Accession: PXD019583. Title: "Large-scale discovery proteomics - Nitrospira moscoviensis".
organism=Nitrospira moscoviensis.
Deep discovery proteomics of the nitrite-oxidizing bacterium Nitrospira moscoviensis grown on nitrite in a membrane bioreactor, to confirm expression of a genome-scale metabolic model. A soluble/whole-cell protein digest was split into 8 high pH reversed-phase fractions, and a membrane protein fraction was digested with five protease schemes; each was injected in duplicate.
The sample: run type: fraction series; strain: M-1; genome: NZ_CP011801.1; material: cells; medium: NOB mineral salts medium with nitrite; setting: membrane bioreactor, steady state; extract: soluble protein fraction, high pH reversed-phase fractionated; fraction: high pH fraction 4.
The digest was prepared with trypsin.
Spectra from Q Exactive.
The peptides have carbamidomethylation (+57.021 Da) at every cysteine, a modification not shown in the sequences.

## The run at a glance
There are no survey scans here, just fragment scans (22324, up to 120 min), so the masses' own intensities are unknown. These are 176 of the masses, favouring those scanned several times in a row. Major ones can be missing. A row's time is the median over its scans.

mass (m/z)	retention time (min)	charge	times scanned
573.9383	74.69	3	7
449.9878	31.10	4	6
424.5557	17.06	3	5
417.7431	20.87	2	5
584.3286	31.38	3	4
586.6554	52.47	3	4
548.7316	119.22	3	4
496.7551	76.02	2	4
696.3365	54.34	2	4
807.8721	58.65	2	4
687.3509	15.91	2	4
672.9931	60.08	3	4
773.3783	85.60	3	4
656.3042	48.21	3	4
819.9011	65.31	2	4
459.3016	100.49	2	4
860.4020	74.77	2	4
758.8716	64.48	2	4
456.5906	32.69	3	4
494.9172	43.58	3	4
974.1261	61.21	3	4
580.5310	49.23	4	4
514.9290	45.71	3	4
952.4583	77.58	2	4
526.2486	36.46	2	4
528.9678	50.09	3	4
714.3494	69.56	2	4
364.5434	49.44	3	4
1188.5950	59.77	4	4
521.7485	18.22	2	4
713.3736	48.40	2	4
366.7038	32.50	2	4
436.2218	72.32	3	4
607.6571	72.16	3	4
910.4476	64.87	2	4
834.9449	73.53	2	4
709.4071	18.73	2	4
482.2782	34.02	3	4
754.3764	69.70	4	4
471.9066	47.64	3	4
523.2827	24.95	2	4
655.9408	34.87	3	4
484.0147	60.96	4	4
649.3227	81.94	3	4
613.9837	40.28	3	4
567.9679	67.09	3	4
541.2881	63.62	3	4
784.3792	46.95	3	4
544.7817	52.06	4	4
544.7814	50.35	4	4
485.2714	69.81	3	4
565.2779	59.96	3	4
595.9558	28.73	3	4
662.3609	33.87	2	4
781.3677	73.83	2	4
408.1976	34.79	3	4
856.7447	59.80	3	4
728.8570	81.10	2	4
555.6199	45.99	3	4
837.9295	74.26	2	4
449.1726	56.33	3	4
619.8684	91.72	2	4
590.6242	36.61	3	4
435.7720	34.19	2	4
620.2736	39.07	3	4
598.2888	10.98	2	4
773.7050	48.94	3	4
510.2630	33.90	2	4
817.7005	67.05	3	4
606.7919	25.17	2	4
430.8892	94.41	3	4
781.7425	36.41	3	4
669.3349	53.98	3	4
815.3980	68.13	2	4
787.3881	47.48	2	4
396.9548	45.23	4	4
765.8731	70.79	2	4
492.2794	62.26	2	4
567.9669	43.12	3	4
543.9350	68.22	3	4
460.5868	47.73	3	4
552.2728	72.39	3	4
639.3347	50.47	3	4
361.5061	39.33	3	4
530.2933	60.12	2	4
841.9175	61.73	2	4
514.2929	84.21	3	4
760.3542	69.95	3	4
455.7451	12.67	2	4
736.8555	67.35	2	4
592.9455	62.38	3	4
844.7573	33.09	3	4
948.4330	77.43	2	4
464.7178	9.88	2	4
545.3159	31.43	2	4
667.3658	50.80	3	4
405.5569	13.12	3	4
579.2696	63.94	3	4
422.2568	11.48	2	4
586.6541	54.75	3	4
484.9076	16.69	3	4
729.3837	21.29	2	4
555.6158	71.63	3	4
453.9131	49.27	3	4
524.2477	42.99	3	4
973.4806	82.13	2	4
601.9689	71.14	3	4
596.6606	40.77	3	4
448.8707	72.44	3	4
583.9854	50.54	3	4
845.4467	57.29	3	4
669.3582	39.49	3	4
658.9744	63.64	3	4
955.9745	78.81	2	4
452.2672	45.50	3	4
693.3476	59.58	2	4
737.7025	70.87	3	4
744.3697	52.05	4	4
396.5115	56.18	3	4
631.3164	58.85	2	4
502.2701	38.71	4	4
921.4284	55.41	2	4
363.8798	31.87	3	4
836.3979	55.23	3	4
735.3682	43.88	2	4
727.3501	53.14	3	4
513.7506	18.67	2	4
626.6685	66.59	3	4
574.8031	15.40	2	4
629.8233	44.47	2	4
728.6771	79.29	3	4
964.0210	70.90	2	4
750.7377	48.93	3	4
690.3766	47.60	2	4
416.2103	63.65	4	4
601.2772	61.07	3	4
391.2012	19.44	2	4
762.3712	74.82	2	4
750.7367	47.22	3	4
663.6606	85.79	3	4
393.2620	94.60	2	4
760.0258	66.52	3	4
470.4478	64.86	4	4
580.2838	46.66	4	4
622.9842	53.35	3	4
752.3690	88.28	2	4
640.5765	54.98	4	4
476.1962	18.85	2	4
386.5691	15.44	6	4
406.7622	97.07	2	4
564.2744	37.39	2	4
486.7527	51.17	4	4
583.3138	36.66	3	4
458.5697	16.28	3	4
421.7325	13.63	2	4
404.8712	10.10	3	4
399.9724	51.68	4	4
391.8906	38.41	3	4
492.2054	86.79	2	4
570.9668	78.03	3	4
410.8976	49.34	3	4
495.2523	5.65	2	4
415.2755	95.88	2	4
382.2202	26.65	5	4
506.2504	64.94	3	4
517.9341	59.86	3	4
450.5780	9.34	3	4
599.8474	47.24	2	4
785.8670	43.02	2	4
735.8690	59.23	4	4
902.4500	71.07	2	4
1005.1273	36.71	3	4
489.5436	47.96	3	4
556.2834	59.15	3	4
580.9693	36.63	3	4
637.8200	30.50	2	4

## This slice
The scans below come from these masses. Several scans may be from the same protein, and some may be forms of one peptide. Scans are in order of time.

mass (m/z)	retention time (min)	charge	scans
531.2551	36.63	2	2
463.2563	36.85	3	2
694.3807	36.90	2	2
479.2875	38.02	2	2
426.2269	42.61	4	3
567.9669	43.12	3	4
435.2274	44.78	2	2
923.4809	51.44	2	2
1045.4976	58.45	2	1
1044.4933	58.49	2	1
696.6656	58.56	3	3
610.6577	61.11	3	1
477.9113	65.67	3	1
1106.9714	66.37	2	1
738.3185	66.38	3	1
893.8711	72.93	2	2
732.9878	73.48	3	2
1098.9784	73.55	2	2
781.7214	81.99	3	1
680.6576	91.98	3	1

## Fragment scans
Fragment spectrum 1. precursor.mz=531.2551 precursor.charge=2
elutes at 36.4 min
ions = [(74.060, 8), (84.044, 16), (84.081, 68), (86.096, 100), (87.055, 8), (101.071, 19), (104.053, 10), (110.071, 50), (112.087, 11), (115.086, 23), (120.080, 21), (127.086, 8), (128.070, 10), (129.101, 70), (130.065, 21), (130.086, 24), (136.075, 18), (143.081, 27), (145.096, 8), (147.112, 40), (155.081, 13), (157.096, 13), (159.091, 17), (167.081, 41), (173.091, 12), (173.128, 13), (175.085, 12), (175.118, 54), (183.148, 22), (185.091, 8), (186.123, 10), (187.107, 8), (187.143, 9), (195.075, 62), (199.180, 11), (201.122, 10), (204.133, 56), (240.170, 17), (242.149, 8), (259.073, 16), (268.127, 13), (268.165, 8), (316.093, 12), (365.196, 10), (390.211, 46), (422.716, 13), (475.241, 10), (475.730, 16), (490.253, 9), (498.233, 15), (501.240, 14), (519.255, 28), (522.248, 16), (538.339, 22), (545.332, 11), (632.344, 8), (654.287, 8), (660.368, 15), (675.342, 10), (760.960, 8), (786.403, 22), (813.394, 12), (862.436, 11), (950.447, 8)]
Peak identities:
  147.112 y1 +K
  204.133 y2 +G
  390.211 y3 +W
  519.255 y4 +E
  632.344 y5 +I
  365.196 y6(2+) +P
  786.403 y7 +G
  129.101 y1-H2O
  130.086 y1-NH3
  186.123 y2-H2O
  187.107 y2-NH3
  501.240 y4-H2O
  259.073 b2-NH3
  316.093 b3-NH3
  654.287 b6-H2O
  101.071 a1
  522.248 p-H2O(2+)
  268.165 int. GPI
  84.044 Imm-E-H2O
  84.081 Imm-K-NH3
  86.096 Imm-L/I
  104.053 Imm-M
  159.091 Imm-W
Call: QM[+15.9949]GPIEWGK (confidence 99%)

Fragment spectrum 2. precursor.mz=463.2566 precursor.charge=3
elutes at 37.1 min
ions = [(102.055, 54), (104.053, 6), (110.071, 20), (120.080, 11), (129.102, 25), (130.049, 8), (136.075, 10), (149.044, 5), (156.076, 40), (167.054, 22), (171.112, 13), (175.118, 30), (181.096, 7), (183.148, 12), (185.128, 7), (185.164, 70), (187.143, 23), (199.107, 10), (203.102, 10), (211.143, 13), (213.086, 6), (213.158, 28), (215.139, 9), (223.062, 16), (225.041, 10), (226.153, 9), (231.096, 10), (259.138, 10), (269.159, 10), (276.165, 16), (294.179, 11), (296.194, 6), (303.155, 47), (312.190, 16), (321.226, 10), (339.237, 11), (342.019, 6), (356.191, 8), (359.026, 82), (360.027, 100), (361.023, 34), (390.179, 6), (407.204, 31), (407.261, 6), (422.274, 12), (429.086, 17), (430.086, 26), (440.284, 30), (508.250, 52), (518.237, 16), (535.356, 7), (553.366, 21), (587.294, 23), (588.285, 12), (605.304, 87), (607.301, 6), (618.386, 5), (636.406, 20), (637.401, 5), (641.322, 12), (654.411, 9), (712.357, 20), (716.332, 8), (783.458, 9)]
Peak identities:
  175.118 y1 +R
  276.165 y2 +T
  407.204 y3 +M
  508.250 y4 +T
  605.304 y5 +P
  303.155 y5(2+)
  226.153 b2 +KP
  339.237 b3 +L
  440.284 b4 +T
  553.366 b5 +I
  654.411 b6 +T
  783.458 b7 +E
  259.138 y2-NH3
  390.179 y3-NH3
  587.294 y5-H2O
  716.332 y6-H2O
  321.226 b3-H2O
  422.274 b4-H2O
  535.356 b5-H2O
  636.406 b6-H2O
  294.179 int. PLT-H2O
  312.190 int. PLT
  102.055 Imm-E
  104.053 Imm-M
Call: KPLTITEPTMTR (confidence 99%)

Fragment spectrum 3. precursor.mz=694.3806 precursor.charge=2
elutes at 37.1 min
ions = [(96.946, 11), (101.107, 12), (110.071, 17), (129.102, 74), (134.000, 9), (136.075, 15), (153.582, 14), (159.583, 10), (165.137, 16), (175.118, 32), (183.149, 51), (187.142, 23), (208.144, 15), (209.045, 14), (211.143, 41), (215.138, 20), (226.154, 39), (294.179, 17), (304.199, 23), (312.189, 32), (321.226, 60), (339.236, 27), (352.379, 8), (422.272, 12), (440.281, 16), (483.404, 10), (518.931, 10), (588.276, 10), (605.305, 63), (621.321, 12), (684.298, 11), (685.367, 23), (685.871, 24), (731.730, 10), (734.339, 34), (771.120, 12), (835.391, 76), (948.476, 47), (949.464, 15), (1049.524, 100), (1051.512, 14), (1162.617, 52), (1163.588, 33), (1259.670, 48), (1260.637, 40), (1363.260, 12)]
The same neutral mass as scan 2, at another charge and at about the same time. The peaks in common include scan 2's b2, b3, b4, y1 and y5.
Peak identities:
  175.118 y1 +R
  605.305 y5
  734.339 y6 +E
  835.391 y7 +T
  948.476 y8 +I
  1049.524 y9 +T
  1162.617 y10 +L
  1259.670 y11 +P
  226.154 b2 +KP
  339.236 b3 +L
  440.281 b4 +T
  588.276 y5-NH3
  621.321 y11-H2O(2+)
  208.144 b2-H2O
  321.226 b3-H2O
  422.272 b4-H2O
  101.107 a1
  685.367 p-H2O(2+)
  685.871 p-NH3(2+)
  183.149 int. PL-CO
  187.142 int. LT-CO
  211.143 int. PL
  215.138 int. LT
  294.179 int. PLT-H2O
  312.189 int. PLT
Call: KPLTITEPTMTR (confidence 99%)

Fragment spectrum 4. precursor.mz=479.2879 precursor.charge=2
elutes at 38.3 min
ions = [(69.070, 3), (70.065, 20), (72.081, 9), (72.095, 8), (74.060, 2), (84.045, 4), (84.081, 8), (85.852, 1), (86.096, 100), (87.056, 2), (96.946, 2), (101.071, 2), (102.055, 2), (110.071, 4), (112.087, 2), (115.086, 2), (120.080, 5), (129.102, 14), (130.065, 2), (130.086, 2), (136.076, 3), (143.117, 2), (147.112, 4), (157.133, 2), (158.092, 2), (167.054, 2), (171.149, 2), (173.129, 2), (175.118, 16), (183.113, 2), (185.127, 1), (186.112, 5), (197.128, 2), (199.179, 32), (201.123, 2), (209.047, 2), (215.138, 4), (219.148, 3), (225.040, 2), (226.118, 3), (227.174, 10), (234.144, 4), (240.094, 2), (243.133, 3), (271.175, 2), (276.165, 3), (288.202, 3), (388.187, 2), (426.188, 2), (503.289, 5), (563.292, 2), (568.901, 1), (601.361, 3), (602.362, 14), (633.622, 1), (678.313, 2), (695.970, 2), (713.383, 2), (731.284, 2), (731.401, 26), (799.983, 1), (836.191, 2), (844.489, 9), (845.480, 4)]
Peak identities:
  175.118 y1 +R
  288.202 y2 +I
  503.289 y4 +NT
  602.362 y5 +V
  731.401 y6 +E
  844.489 y7 +L
  227.174 b2 +IL
  158.092 y1-NH3
  271.175 y2-NH3
  713.383 y6-H2O
  199.179 a2
  197.128 int. TI-H2O
  215.138 int. TI
  243.133 int. LE
  72.081 Imm-V
  74.060 Imm-T
  84.045 Imm-E-H2O
  86.096 Imm-L/I
  87.056 Imm-N
  102.055 Imm-E
  112.087 Imm-R-NH3
Call: ILEVNTIR (confidence 99%)

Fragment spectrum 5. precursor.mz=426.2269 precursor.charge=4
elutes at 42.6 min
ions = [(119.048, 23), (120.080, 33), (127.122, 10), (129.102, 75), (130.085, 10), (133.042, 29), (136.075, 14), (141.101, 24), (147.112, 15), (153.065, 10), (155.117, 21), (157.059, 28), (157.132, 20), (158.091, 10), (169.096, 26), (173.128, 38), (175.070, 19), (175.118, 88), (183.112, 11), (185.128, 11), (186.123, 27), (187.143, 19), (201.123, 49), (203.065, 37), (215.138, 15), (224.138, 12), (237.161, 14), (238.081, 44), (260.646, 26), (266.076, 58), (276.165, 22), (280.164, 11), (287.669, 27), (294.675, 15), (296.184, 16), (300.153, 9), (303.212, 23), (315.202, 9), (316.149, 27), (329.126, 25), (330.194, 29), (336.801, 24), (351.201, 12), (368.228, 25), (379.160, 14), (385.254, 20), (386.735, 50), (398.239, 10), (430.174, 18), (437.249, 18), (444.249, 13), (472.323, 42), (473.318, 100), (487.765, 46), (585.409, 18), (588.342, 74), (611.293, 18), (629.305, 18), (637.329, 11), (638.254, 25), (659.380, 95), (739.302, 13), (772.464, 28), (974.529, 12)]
Peak identities:
  175.118 y1 +R
  303.212 y2 +K
  473.318 y4 +GL
  237.161 y4(2+)
  588.342 y5 +D
  294.675 y5(2+)
  659.380 y6 +A
  330.194 y6(2+)
  772.464 y7 +L
  386.735 y7(2+)
  444.249 y8(2+) +D
  974.529 y9 +S
  487.765 y9(2+)
  368.228 b4
  629.305 b6 +CT
  158.091 y1-NH3
  183.112 b2-NH3
  280.164 b3-NH3
  351.201 b4-NH3
  611.293 b6-H2O
  300.153 int. DLA
  316.149 int. SDL
  329.126 int. PAC
  430.174 int. PACT
  133.042 Imm-C(cam)
Call: KAPACTVSDLADGLKR (confidence 99%)

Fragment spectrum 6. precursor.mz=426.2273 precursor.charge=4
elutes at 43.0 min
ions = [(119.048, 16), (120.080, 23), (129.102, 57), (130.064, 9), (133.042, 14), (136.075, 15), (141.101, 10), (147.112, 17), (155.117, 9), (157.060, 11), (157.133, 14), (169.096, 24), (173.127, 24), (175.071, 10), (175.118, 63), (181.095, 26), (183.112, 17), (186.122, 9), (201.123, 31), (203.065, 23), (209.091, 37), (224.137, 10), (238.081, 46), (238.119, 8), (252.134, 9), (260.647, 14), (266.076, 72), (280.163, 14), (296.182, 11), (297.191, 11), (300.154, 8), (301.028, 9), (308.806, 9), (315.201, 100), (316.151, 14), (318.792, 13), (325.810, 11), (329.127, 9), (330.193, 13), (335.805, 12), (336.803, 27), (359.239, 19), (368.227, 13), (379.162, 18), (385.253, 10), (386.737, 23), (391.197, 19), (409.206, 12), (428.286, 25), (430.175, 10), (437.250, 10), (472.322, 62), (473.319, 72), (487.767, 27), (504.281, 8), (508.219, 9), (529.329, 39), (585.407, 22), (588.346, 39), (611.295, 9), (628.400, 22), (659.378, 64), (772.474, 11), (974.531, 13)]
The same precursor as scan 5 and at about the same time. Shared peaks include scan 5's y4, y5, y6, y6(2+), y7, y7(2+), y9 and y9(2+).
Peak identities:
  175.118 y1 +R
  473.319 y4 +GLK
  588.346 y5 +D
  659.378 y6 +A
  330.193 y6(2+)
  772.474 y7 +L
  386.737 y7(2+)
  974.531 y9 +SD
  487.767 y9(2+)
  297.191 b3 +KAP
  368.227 b4 +A
  183.112 b2-NH3
  280.163 b3-NH3
  611.295 b6-H2O
  300.154 int. DLA
  316.151 int. SDL
  329.127 int. PAC
  430.175 int. PACT
  133.042 Imm-C(cam)
Call: KAPACTVSDLADGLKR (confidence 99%)

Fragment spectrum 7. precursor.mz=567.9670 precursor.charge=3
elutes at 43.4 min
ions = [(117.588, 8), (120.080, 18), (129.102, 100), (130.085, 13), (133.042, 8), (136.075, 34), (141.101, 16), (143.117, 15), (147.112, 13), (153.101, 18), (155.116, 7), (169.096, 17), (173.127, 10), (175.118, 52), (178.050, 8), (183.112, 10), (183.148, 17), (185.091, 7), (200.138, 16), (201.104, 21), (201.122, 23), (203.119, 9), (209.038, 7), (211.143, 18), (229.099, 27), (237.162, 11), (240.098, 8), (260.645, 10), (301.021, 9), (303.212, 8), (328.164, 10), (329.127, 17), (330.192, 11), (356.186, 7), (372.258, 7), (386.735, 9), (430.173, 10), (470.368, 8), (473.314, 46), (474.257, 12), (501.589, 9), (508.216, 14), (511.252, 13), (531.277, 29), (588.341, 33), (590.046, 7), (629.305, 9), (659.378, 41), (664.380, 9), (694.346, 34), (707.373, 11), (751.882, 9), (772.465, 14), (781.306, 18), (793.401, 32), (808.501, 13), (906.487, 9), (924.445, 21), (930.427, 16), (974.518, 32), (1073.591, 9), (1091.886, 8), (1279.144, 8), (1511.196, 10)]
Same neutral mass as scan 5, at another charge. Shared peaks include that scan's y4, y4(2+), y5, y6, y6(2+), y7, y7(2+) and y9.
Peak identities:
  175.118 y1 +R
  303.212 y2 +K
  473.314 y4 +GL
  237.162 y4(2+)
  588.341 y5 +D
  659.378 y6 +A
  330.192 y6(2+)
  772.465 y7 +L
  386.735 y7(2+)
  974.518 y9 +SD
  1073.591 y10 +V
  751.882 y14(2+)
  501.589 y14(3+)
  200.138 b2 +KA
  629.305 b6
  930.427 b9 +VSD
  694.346 y13-H2O(2+)
  183.112 b2-NH3
  329.127 int. PAC
  430.173 int. PACT
  133.042 Imm-C(cam)
Call: KAPACTVSDLADGLKR (confidence 99%)

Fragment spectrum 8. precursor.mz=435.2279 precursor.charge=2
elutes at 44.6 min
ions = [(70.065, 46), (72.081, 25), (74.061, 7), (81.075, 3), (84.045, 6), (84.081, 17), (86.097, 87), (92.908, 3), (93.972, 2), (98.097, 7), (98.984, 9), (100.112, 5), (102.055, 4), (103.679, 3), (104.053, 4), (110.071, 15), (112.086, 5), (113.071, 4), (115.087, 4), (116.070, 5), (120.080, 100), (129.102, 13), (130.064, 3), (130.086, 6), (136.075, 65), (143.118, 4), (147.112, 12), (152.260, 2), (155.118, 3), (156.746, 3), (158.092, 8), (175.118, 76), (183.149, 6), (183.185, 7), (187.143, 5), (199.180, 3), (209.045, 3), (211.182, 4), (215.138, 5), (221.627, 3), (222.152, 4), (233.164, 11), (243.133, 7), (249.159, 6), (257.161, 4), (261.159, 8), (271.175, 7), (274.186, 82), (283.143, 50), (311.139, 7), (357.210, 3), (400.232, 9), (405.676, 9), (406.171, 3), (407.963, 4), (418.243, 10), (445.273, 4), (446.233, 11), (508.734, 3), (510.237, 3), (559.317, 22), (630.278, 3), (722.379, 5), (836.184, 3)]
Peak identities:
  175.118 y1 +R
  274.186 y2 +V
  446.233 y4 +GD
  559.317 y5 +I
  722.379 y6 +Y
  311.139 b2 +FY
  158.092 y1-NH3
  257.161 y2-NH3
  283.143 a2
  72.081 Imm-V
  86.097 Imm-L/I
  112.086 Imm-R-NH3
  120.080 Imm-F
  136.075 Imm-Y
Call: FYIGDVR (confidence 98%)

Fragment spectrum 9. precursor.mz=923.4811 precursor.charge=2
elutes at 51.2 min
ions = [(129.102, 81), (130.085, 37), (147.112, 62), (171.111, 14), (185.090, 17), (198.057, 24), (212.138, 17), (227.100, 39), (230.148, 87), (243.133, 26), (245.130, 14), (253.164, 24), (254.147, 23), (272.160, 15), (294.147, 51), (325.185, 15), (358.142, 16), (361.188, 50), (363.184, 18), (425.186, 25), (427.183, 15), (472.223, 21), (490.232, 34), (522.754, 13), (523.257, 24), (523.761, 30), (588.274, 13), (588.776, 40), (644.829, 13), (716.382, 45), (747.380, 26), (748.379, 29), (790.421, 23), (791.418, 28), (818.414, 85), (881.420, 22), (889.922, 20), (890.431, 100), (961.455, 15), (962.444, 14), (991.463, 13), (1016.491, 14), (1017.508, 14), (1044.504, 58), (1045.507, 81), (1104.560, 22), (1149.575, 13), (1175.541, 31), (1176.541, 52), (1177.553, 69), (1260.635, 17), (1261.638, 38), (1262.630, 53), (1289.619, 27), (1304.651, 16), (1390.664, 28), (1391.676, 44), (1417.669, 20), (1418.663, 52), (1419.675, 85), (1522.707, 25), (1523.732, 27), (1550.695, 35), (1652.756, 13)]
Peak identities:
  147.112 y1 +K
  716.382 y6
  991.463 y8 +M[+15.9949]Q
  1104.560 y9 +L
  1304.651 y11 +TV
  171.111 b2 +VA
  272.160 b3 +T
  129.102 y1-H2O
  130.085 y1-NH3
  254.147 b3-H2O
  325.185 b4-H2O
Call: VATAQATVLM[+15.9949]QPETLEK (confidence 90%)

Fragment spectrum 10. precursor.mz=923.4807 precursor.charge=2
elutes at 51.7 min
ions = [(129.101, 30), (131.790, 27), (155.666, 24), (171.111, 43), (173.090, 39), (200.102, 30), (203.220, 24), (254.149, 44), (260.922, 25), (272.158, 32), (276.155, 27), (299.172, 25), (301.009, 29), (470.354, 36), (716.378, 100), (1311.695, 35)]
Same precursor as scan 9 and at about the same time. Shared peaks include scan 9's b2, b3 and y6.
Peak identities:
  276.155 y2 +EK
  716.378 y6
  171.111 b2 +VA
  272.158 b3 +T
  129.101 y1-H2O
  254.149 b3-H2O
  200.102 int. AQ
Call: VATAQATVLM[+15.9949]QPETLEK (confidence 90%)

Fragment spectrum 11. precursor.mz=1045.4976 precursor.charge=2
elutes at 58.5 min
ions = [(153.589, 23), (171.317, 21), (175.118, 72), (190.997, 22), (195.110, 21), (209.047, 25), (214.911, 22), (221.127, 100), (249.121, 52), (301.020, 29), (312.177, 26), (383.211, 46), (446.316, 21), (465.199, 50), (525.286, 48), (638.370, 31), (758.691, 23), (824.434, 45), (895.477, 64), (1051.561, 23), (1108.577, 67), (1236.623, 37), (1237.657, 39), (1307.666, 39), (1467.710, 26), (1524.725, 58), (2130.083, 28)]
Peak identities:
  175.118 y1 +R
  312.177 y2 +H
  383.211 y3 +A
  525.286 y5 +AA
  638.370 y6 +I
  824.434 y8 +GE
  895.477 y9 +A
  1051.561 y11 +GV
  1108.577 y12 +G
  1236.623 y13 +Q
  1307.666 y14 +A
  1467.710 y15 +C
  1524.725 y16 +G
  249.121 b2 +TF
  465.199 b4 +TD
  221.127 a2
Call: TFTDVGCAQGGVAGEIAAAHR picked at isotope +2 (confidence 99%)

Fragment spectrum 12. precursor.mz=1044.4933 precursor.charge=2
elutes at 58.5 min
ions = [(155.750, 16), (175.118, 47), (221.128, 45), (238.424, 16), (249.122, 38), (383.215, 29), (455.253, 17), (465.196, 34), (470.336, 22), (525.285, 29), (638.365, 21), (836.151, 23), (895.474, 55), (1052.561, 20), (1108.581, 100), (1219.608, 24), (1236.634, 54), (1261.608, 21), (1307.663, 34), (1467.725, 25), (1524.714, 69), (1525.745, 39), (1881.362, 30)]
Peak identities:
  175.118 y1 +R
  383.215 y3 +AH
  525.285 y5 +AA
  638.365 y6 +I
  895.474 y9 +AGE
  1108.581 y12 +GGV
  1236.634 y13 +Q
  1307.663 y14 +A
  1467.725 y15 +C
  1524.714 y16 +G
  249.122 b2 +TF
  465.196 b4 +TD
  1219.608 y13-NH3
  221.128 a2
Call: TFTDVGCAQGGVAGEIAAAHR (confidence 99%)

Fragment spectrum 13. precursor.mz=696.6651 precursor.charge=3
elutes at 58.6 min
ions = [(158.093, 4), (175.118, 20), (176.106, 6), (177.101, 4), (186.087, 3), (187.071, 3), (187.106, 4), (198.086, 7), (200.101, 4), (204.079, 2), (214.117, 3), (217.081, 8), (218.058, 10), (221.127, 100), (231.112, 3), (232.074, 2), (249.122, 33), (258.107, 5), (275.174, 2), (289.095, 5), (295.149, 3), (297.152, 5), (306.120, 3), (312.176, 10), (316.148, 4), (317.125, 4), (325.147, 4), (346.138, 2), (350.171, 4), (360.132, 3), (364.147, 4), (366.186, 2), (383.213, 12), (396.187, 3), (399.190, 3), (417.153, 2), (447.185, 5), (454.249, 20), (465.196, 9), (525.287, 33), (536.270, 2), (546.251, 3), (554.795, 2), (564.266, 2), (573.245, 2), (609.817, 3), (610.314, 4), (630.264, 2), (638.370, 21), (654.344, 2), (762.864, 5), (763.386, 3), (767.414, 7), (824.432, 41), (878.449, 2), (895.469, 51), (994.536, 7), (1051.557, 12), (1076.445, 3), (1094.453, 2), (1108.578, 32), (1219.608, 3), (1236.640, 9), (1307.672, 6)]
Same neutral mass as scan 12, at another charge and at about the same time. Shared peaks include that scan's y1, y3, y5, y6, y9, y12, y13 and y14.
Peak identities:
  175.118 y1 +R
  312.176 y2 +H
  383.213 y3 +A
  454.249 y4 +A
  525.287 y5 +A
  638.370 y6 +I
  767.414 y7 +E
  824.432 y8 +G
  895.469 y9 +A
  994.536 y10 +V
  1051.557 y11 +G
  1108.578 y12 +G
  554.795 y12(2+)
  1236.640 y13 +Q
  1307.672 y14 +A
  654.344 y14(2+)
  762.864 y16(2+) +GC
  249.122 b2 +TF
  350.171 b3 +T
  465.196 b4 +D
  564.266 b5 +V
  1094.453 b11
  158.093 y1-NH3
  295.149 y2-NH3
  366.186 y3-NH3
  878.449 y9-NH3
  1219.608 y13-NH3
  609.817 y13-H2O(2+)
  610.314 y13-NH3(2+)
  231.112 b2-H2O
  447.185 b4-H2O
  546.251 b5-H2O
  1076.445 b11-H2O
  221.127 a2
  536.270 a5
  186.087 int. QG
  187.071 int. GE
  200.101 int. AQ
  204.079 int. CA-CO
  214.117 int. GGV
  217.081 int. TD
  218.058 int. GC
  232.074 int. CA
  258.107 int. AGE
  289.095 int. GCA
  316.148 int. TDV
  317.125 int. VGC
  346.138 int. FTD-H2O
  360.132 int. CAQ
  364.147 int. FTD
  417.153 int. GCAQ
Call: TFTDVGCAQGGVAGEIAAAHR (confidence 99%)

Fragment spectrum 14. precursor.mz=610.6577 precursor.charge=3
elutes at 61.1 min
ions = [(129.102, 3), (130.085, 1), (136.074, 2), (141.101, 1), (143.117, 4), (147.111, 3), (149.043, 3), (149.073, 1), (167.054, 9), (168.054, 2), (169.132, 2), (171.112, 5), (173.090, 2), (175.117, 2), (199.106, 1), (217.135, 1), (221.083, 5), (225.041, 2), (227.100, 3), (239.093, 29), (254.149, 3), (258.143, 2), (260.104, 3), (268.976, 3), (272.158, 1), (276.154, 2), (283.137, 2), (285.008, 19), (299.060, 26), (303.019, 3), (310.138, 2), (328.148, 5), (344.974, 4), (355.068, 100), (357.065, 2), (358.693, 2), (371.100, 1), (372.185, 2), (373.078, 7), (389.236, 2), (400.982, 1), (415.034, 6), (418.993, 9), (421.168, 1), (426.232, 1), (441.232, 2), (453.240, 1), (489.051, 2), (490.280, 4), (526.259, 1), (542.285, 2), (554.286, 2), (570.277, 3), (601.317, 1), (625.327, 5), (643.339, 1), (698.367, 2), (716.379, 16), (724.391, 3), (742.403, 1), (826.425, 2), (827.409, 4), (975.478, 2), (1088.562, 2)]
Compared with scan 10, this peptide measures about 16.00 Da lighter. Shared peaks include scan 10's b2, b3, y2 and y6.
Peak identities:
  147.111 y1 +K
  276.154 y2 +E
  389.236 y3 +L
  490.280 y4 +T
  716.379 y6 +PE
  358.693 y6(2+)
  975.478 y8 +MQ
  1088.562 y9 +L
  171.112 b2 +VA
  272.158 b3 +T
  542.285 b6 +AQA
  643.339 b7 +T
  742.403 b8 +V
  129.102 y1-H2O
  130.085 y1-NH3
  258.143 y2-H2O
  601.317 y5-H2O
  698.367 y6-H2O
  826.425 y7-H2O
  827.409 y7-NH3
  254.149 b3-H2O
  453.240 b5-H2O
  625.327 b7-H2O
  724.391 b8-H2O
  143.117 a2
  310.138 int. PET-H2O
  328.148 int. PET
  372.185 int. ATAQ
  441.232 int. PETL
  570.277 int. PETLE
Call: VATAQATVLMQPETLEK (confidence 99%)

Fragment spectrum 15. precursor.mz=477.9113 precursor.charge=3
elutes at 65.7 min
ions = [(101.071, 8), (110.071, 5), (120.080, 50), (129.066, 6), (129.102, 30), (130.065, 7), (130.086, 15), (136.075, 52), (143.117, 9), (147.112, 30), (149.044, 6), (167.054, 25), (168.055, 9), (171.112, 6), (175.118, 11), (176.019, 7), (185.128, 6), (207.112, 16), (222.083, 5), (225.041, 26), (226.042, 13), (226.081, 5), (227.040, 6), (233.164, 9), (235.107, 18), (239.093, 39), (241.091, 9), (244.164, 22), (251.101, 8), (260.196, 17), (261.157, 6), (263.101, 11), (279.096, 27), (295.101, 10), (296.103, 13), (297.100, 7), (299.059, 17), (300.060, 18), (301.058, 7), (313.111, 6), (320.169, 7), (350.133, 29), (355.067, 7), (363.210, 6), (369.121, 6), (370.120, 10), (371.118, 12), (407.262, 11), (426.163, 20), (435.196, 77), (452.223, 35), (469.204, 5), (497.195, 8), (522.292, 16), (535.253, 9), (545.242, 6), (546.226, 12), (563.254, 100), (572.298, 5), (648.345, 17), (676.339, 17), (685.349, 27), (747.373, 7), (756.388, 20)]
Peak identities:
  147.112 y1 +K
  260.196 y2 +I
  407.262 y3 +F
  522.292 y4 +D
  685.349 y5 +Y
  756.388 y6 +A
  320.169 b2 +RY
  435.196 b3 +D
  563.254 b4 +Q
  676.339 b5 +L
  747.373 b6 +A
  129.102 y1-H2O
  130.086 y1-NH3
  545.242 b4-H2O
  546.226 b4-NH3
  648.345 a5
  185.128 int. LA
  207.112 int. AY-CO
  233.164 int. FI-CO
  235.107 int. AY
  251.101 int. YD-CO
  261.157 int. FI
  263.101 int. DF
  279.096 int. YD
  350.133 int. AYD
  426.163 int. YDF
  101.071 Imm-Q
  120.080 Imm-F
  136.075 Imm-Y
Call: RYDQLAYDFIK (confidence 99%)

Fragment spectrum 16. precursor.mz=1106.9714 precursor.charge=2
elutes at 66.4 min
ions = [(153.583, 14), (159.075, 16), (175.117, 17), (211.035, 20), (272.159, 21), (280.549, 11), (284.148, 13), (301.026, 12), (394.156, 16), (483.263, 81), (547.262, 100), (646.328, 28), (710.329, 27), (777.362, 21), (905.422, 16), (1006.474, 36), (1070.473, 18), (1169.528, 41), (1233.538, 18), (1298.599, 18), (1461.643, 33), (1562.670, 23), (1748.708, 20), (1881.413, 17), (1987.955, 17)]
Peak identities:
  175.117 y1 +R
  547.262 y5
  710.329 y6 +Y
  1070.473 y9 +TQM
  1233.538 y10 +Y
  159.075 b2 +SA
  272.159 b3 +I
  483.263 y5-CH4SO
  646.328 y6-CH4SO
  905.422 y8-CH4SO
  1006.474 y9-CH4SO
  1169.528 y10-CH4SO
  1461.643 y12-CH4SO
  394.156 int. ETY
Call: SAIEGETYEYTQMYPGM[+15.9949]AR (confidence 90%)

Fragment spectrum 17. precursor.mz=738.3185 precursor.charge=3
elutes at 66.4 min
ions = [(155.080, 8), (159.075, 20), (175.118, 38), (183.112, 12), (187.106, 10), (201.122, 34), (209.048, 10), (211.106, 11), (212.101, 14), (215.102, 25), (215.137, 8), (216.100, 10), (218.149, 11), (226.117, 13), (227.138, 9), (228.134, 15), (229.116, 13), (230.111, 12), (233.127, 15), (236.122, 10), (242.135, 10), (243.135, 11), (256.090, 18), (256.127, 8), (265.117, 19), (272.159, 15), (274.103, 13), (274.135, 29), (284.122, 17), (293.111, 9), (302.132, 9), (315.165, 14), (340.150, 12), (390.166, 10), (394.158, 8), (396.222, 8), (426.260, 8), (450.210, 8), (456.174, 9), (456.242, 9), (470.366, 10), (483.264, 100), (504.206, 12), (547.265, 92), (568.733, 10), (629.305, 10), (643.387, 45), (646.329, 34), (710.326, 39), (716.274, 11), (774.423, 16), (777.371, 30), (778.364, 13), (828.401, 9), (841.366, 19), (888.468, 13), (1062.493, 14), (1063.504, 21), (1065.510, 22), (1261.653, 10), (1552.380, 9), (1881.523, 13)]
The same neutral mass as scan 16, in a different charge state and at about the same time. Recurring here: that scan's b2, b3, y1, y5 and y6.
Peak identities:
  175.118 y1 +R
  450.210 y4 +GM[+15.9949]A
  547.265 y5 +P
  274.135 y5(2+)
  710.326 y6 +Y
  841.366 y7 +M
  159.075 b2 +SA
  272.159 b3 +I
  483.264 y5-CH4SO
  242.135 y5-CH4SO(2+)
  646.329 y6-CH4SO
  777.371 y7-CH4SO
  394.158 int. ETY
  456.174 int. YEY
Call: SAIEGETYEYTQMYPGM[+15.9949]AR (confidence 90%)

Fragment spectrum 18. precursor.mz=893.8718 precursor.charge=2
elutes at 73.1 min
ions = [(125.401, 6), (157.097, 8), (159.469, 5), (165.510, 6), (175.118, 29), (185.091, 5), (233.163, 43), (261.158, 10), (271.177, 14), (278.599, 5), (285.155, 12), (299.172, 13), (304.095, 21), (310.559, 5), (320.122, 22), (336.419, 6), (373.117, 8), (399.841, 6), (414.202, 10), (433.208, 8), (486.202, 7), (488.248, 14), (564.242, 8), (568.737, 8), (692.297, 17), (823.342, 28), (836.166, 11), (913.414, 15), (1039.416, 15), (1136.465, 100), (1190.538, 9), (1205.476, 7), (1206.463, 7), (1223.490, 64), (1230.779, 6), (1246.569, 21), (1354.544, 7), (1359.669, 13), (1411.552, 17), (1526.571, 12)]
Peak identities:
  175.118 y1 +R
  692.297 y5
  823.342 y6 +M
  1039.416 y8 +SE
  1136.465 y9 +P
  568.737 y9(2+)
  1354.544 y11 +MS
  1411.552 y12 +G
  1526.571 y13 +D
  261.158 b2 +LF
  433.208 b4 +DG
  564.242 b5 +M
  1223.490 b11
  1205.476 b11-H2O
  1206.463 b11-NH3
  233.163 a2
  157.097 int. SP-CO
  185.091 int. SP
  304.095 int. DGM
  320.122 int. FDG
Call: LFDGMSPSEMQEMER (confidence 99%)

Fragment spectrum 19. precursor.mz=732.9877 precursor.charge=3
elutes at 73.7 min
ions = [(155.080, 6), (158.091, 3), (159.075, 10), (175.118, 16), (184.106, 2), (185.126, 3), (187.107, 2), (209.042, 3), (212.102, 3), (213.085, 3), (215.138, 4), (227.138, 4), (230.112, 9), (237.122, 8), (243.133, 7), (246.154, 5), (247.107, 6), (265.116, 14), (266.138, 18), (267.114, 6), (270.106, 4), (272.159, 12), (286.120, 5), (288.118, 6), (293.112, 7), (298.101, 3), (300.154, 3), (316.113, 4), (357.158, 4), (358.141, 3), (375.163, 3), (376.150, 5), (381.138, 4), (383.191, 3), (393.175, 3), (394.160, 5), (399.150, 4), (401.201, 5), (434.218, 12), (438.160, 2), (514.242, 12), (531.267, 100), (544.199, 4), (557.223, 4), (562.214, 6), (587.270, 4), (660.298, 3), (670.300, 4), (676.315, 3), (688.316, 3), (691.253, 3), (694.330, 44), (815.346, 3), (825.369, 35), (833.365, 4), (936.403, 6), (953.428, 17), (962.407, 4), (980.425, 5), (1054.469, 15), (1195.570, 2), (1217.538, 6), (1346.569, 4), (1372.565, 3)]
Compared with scan 16, the neutral mass is about 15.99 Da lighter. Recurring here: scan 16's b2, b3 and y1. Moved by the same mass: that scan's y5 to 531.267, y6 to 694.330, y9 to 1054.469, y10 to 1217.538.
Peak identities:
  175.118 y1 +R
  246.154 y2 +A
  434.218 y4 +GM
  531.267 y5 +P
  266.138 y5(2+)
  694.330 y6 +Y
  825.369 y7 +M
  953.428 y8 +Q
  1054.469 y9 +T
  1217.538 y10 +Y
  1346.569 y11 +E
  159.075 b2 +SA
  272.159 b3 +I
  401.201 b4 +E
  587.270 b6 +GE
  688.316 b7 +T
  158.091 y1-NH3
  514.242 y5-NH3
  936.403 y8-NH3
  383.191 b4-H2O
  670.300 b7-H2O
  833.365 b8-H2O
  962.407 b9-H2O
  155.080 int. PG
  185.126 int. AI
  212.102 int. TQ-H2O
  215.138 int. IE-CO
  230.112 int. TQ
  237.122 int. TY-CO
  243.133 int. IE
  247.107 int. TY-H2O
  265.116 int. TY
  270.106 int. GET-H2O
  286.120 int. PGM
  288.118 int. GET
  293.112 int. YE
  298.101 int. EGE-H2O
  300.154 int. IEG
  316.113 int. EGE
  357.158 int. PGMA
  375.163 int. YTQ-H2O
  376.150 int. ETY-H2O
  393.175 int. YTQ
  394.160 int. ETY
  557.223 int. TYEY
Call: SAIEGETYEYTQMYPGMAR (confidence 99%)

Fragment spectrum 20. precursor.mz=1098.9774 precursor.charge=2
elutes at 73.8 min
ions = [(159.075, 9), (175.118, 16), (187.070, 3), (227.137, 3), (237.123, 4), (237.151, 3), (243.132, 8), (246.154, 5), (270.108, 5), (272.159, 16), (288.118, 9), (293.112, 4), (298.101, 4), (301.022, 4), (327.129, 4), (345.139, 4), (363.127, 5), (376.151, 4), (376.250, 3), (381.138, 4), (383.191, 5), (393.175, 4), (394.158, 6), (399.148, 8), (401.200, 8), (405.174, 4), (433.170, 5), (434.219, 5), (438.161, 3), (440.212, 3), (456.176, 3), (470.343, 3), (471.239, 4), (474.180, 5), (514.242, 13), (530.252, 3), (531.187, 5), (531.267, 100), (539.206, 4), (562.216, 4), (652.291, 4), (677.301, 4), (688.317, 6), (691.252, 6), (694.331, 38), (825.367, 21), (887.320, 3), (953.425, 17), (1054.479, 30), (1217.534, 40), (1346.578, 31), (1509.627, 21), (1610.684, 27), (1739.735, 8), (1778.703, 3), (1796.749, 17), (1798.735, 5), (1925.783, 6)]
The same neutral mass as scan 19, at another charge and at about the same time. Shared peaks include scan 19's y4, y5, y6, y7, y8, y9, y10 and y11.
Peak identities:
  175.118 y1 +R
  246.154 y2 +A
  434.219 y4 +GM
  531.267 y5 +P
  694.331 y6 +Y
  825.367 y7 +M
  953.425 y8 +Q
  1054.479 y9 +T
  1217.534 y10 +Y
  1346.578 y11 +E
  1509.627 y12 +Y
  1610.684 y13 +T
  1739.735 y14 +E
  1796.749 y15 +G
  1925.783 y16 +E
  159.075 b2 +SA
  272.159 b3 +I
  401.200 b4 +E
  688.317 b7 +GET
  514.242 y5-NH3
  677.301 y6-NH3
  383.191 b4-H2O
  440.212 b5-H2O
  187.070 int. EG
  243.132 int. IE
  270.108 int. GET-H2O
  288.118 int. GET
  293.112 int. YE
  376.151 int. ETY-H2O
  393.175 int. YTQ
  394.158 int. ETY
  438.161 int. YEY-H2O
  456.176 int. YEY
Call: SAIEGETYEYTQMYPGMAR (confidence 99%)

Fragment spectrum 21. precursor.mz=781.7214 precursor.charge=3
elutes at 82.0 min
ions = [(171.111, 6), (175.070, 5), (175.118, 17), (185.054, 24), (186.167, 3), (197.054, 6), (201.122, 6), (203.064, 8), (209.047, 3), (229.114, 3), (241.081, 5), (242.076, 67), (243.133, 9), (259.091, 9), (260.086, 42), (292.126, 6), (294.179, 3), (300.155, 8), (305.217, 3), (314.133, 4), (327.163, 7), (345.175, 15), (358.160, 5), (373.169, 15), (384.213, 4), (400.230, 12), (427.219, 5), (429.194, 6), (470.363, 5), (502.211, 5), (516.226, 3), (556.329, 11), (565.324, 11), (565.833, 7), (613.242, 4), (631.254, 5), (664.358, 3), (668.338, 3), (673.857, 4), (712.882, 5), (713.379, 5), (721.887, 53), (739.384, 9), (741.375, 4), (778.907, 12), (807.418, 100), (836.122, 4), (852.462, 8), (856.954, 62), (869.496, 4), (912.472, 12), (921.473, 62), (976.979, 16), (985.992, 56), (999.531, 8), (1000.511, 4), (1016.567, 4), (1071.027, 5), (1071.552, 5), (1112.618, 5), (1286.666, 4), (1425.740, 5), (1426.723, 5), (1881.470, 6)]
Peak identities:
  175.118 y1 +R
  400.230 y3 +PQ
  556.329 y4 +R
  869.496 y7 +LAE
  1016.567 y8 +F
  565.324 y9(2+) +L
  721.887 y12(2+) +PSE
  778.907 y13(2+) +N
  807.418 y14(2+) +G
  856.954 y15(2+) +V
  921.473 y16(2+) +E
  985.992 y17(2+) +E
  203.064 b2 +DS
  260.086 b3 +G
  373.169 b4 +L
  502.211 b5 +E
  631.254 b6 +E
  668.338 y5-NH3
  739.384 y6-NH3
  852.462 y7-NH3
  999.531 y8-NH3
  1112.618 y9-NH3
  664.358 y11-H2O(2+)
  1425.740 y12-NH3
  712.882 y12-H2O(2+)
  713.379 y12-NH3(2+)
  912.472 y16-H2O(2+)
  185.054 b2-H2O
  242.076 b3-H2O
  613.242 b6-H2O
  175.070 a2
  345.175 a4
  171.111 int. GL
  241.081 int. EE-H2O
  243.133 int. LE
  259.091 int. EE
  300.155 int. GLE
  314.133 int. PSE
  358.160 int. EEV
  427.219 int. PSEL
  429.194 int. GLEE
Call: DSGLEEVGNPSELFLAERPQR (confidence 99%)

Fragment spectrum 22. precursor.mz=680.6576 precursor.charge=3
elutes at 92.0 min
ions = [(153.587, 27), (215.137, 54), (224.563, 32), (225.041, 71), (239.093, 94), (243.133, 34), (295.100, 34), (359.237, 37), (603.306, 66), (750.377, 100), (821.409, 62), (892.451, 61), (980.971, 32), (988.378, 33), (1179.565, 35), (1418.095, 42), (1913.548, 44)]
Peak identities:
  359.237 y3 +AIR
  603.306 y5 +ED
  750.377 y6 +F
  821.409 y7 +A
  892.451 y8 +A
  1179.565 y11 +SAE
  243.133 b2 +IE
  215.137 a2
Call: IESAGFGAQSAEAAFEDAIR (confidence 90%)

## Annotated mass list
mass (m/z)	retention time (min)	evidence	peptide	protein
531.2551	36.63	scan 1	QM[+15.9949]GPIEWGK	Cytochrome ubiquinol oxidase subunit I (A0A0K2GGF2)
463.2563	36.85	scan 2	KPLTITEPTMTR	capD
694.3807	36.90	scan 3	KPLTITEPTMTR	capD
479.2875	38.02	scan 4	ILEVNTIR	Putative Outer membrane protein TolC (A0A0K2GDZ7)
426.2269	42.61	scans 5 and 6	KAPACTVSDLADGLKR	capD
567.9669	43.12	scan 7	KAPACTVSDLADGLKR	capD
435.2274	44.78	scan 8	FYIGDVR	capD
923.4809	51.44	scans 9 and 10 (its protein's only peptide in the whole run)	VATAQATVLM[+15.9949]QPETLEK	moaC (rests on one peptide)
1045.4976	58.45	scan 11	TFTDVGCAQGGVAGEIAAAHR picked at isotope +2	tcmO
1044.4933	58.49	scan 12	TFTDVGCAQGGVAGEIAAAHR	tcmO
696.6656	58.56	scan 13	TFTDVGCAQGGVAGEIAAAHR	tcmO
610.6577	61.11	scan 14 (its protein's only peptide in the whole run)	VATAQATVLMQPETLEK	moaC (rests on one peptide)
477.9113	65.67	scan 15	RYDQLAYDFIK	Cytochrome ubiquinol oxidase subunit I (A0A0K2GGF2)
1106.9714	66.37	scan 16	SAIEGETYEYTQMYPGM[+15.9949]AR	rbr
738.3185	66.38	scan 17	SAIEGETYEYTQMYPGM[+15.9949]AR	rbr
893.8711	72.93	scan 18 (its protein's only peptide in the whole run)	LFDGMSPSEMQEMER	Transcriptional regulator (A0A0K2GHS5) (rests on one peptide)
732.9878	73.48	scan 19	SAIEGETYEYTQMYPGMAR	rbr
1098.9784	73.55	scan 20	SAIEGETYEYTQMYPGMAR	rbr
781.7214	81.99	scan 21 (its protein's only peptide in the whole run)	DSGLEEVGNPSELFLAERPQR	radA (rests on one peptide)
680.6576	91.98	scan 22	IESAGFGAQSAEAAFEDAIR	Putative Outer membrane protein TolC (A0A0K2GDZ7)

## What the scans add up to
- Scans 1 and 15: 2 peptides of Cytochrome ubiquinol oxidase subunit I (NITMOv2_3643, A0A0K2GGF2). These scans cover residues 127-137 and 523-531 of its 634 residues.
- Scans 2, 3, 5, 6, 7 and 8: 3 peptides of UDP-glucose 4-epimerase (capD, A0A0K2GG11). These scans cover residues 59-65, 189-200 and 228-243 of its 341 residues.
- Scans 4 and 22: 2 peptides of Putative Outer membrane protein TolC (NITMOv2_2412, A0A0K2GDZ7). These scans cover residues 131-150 and 183-190 of its 442 residues.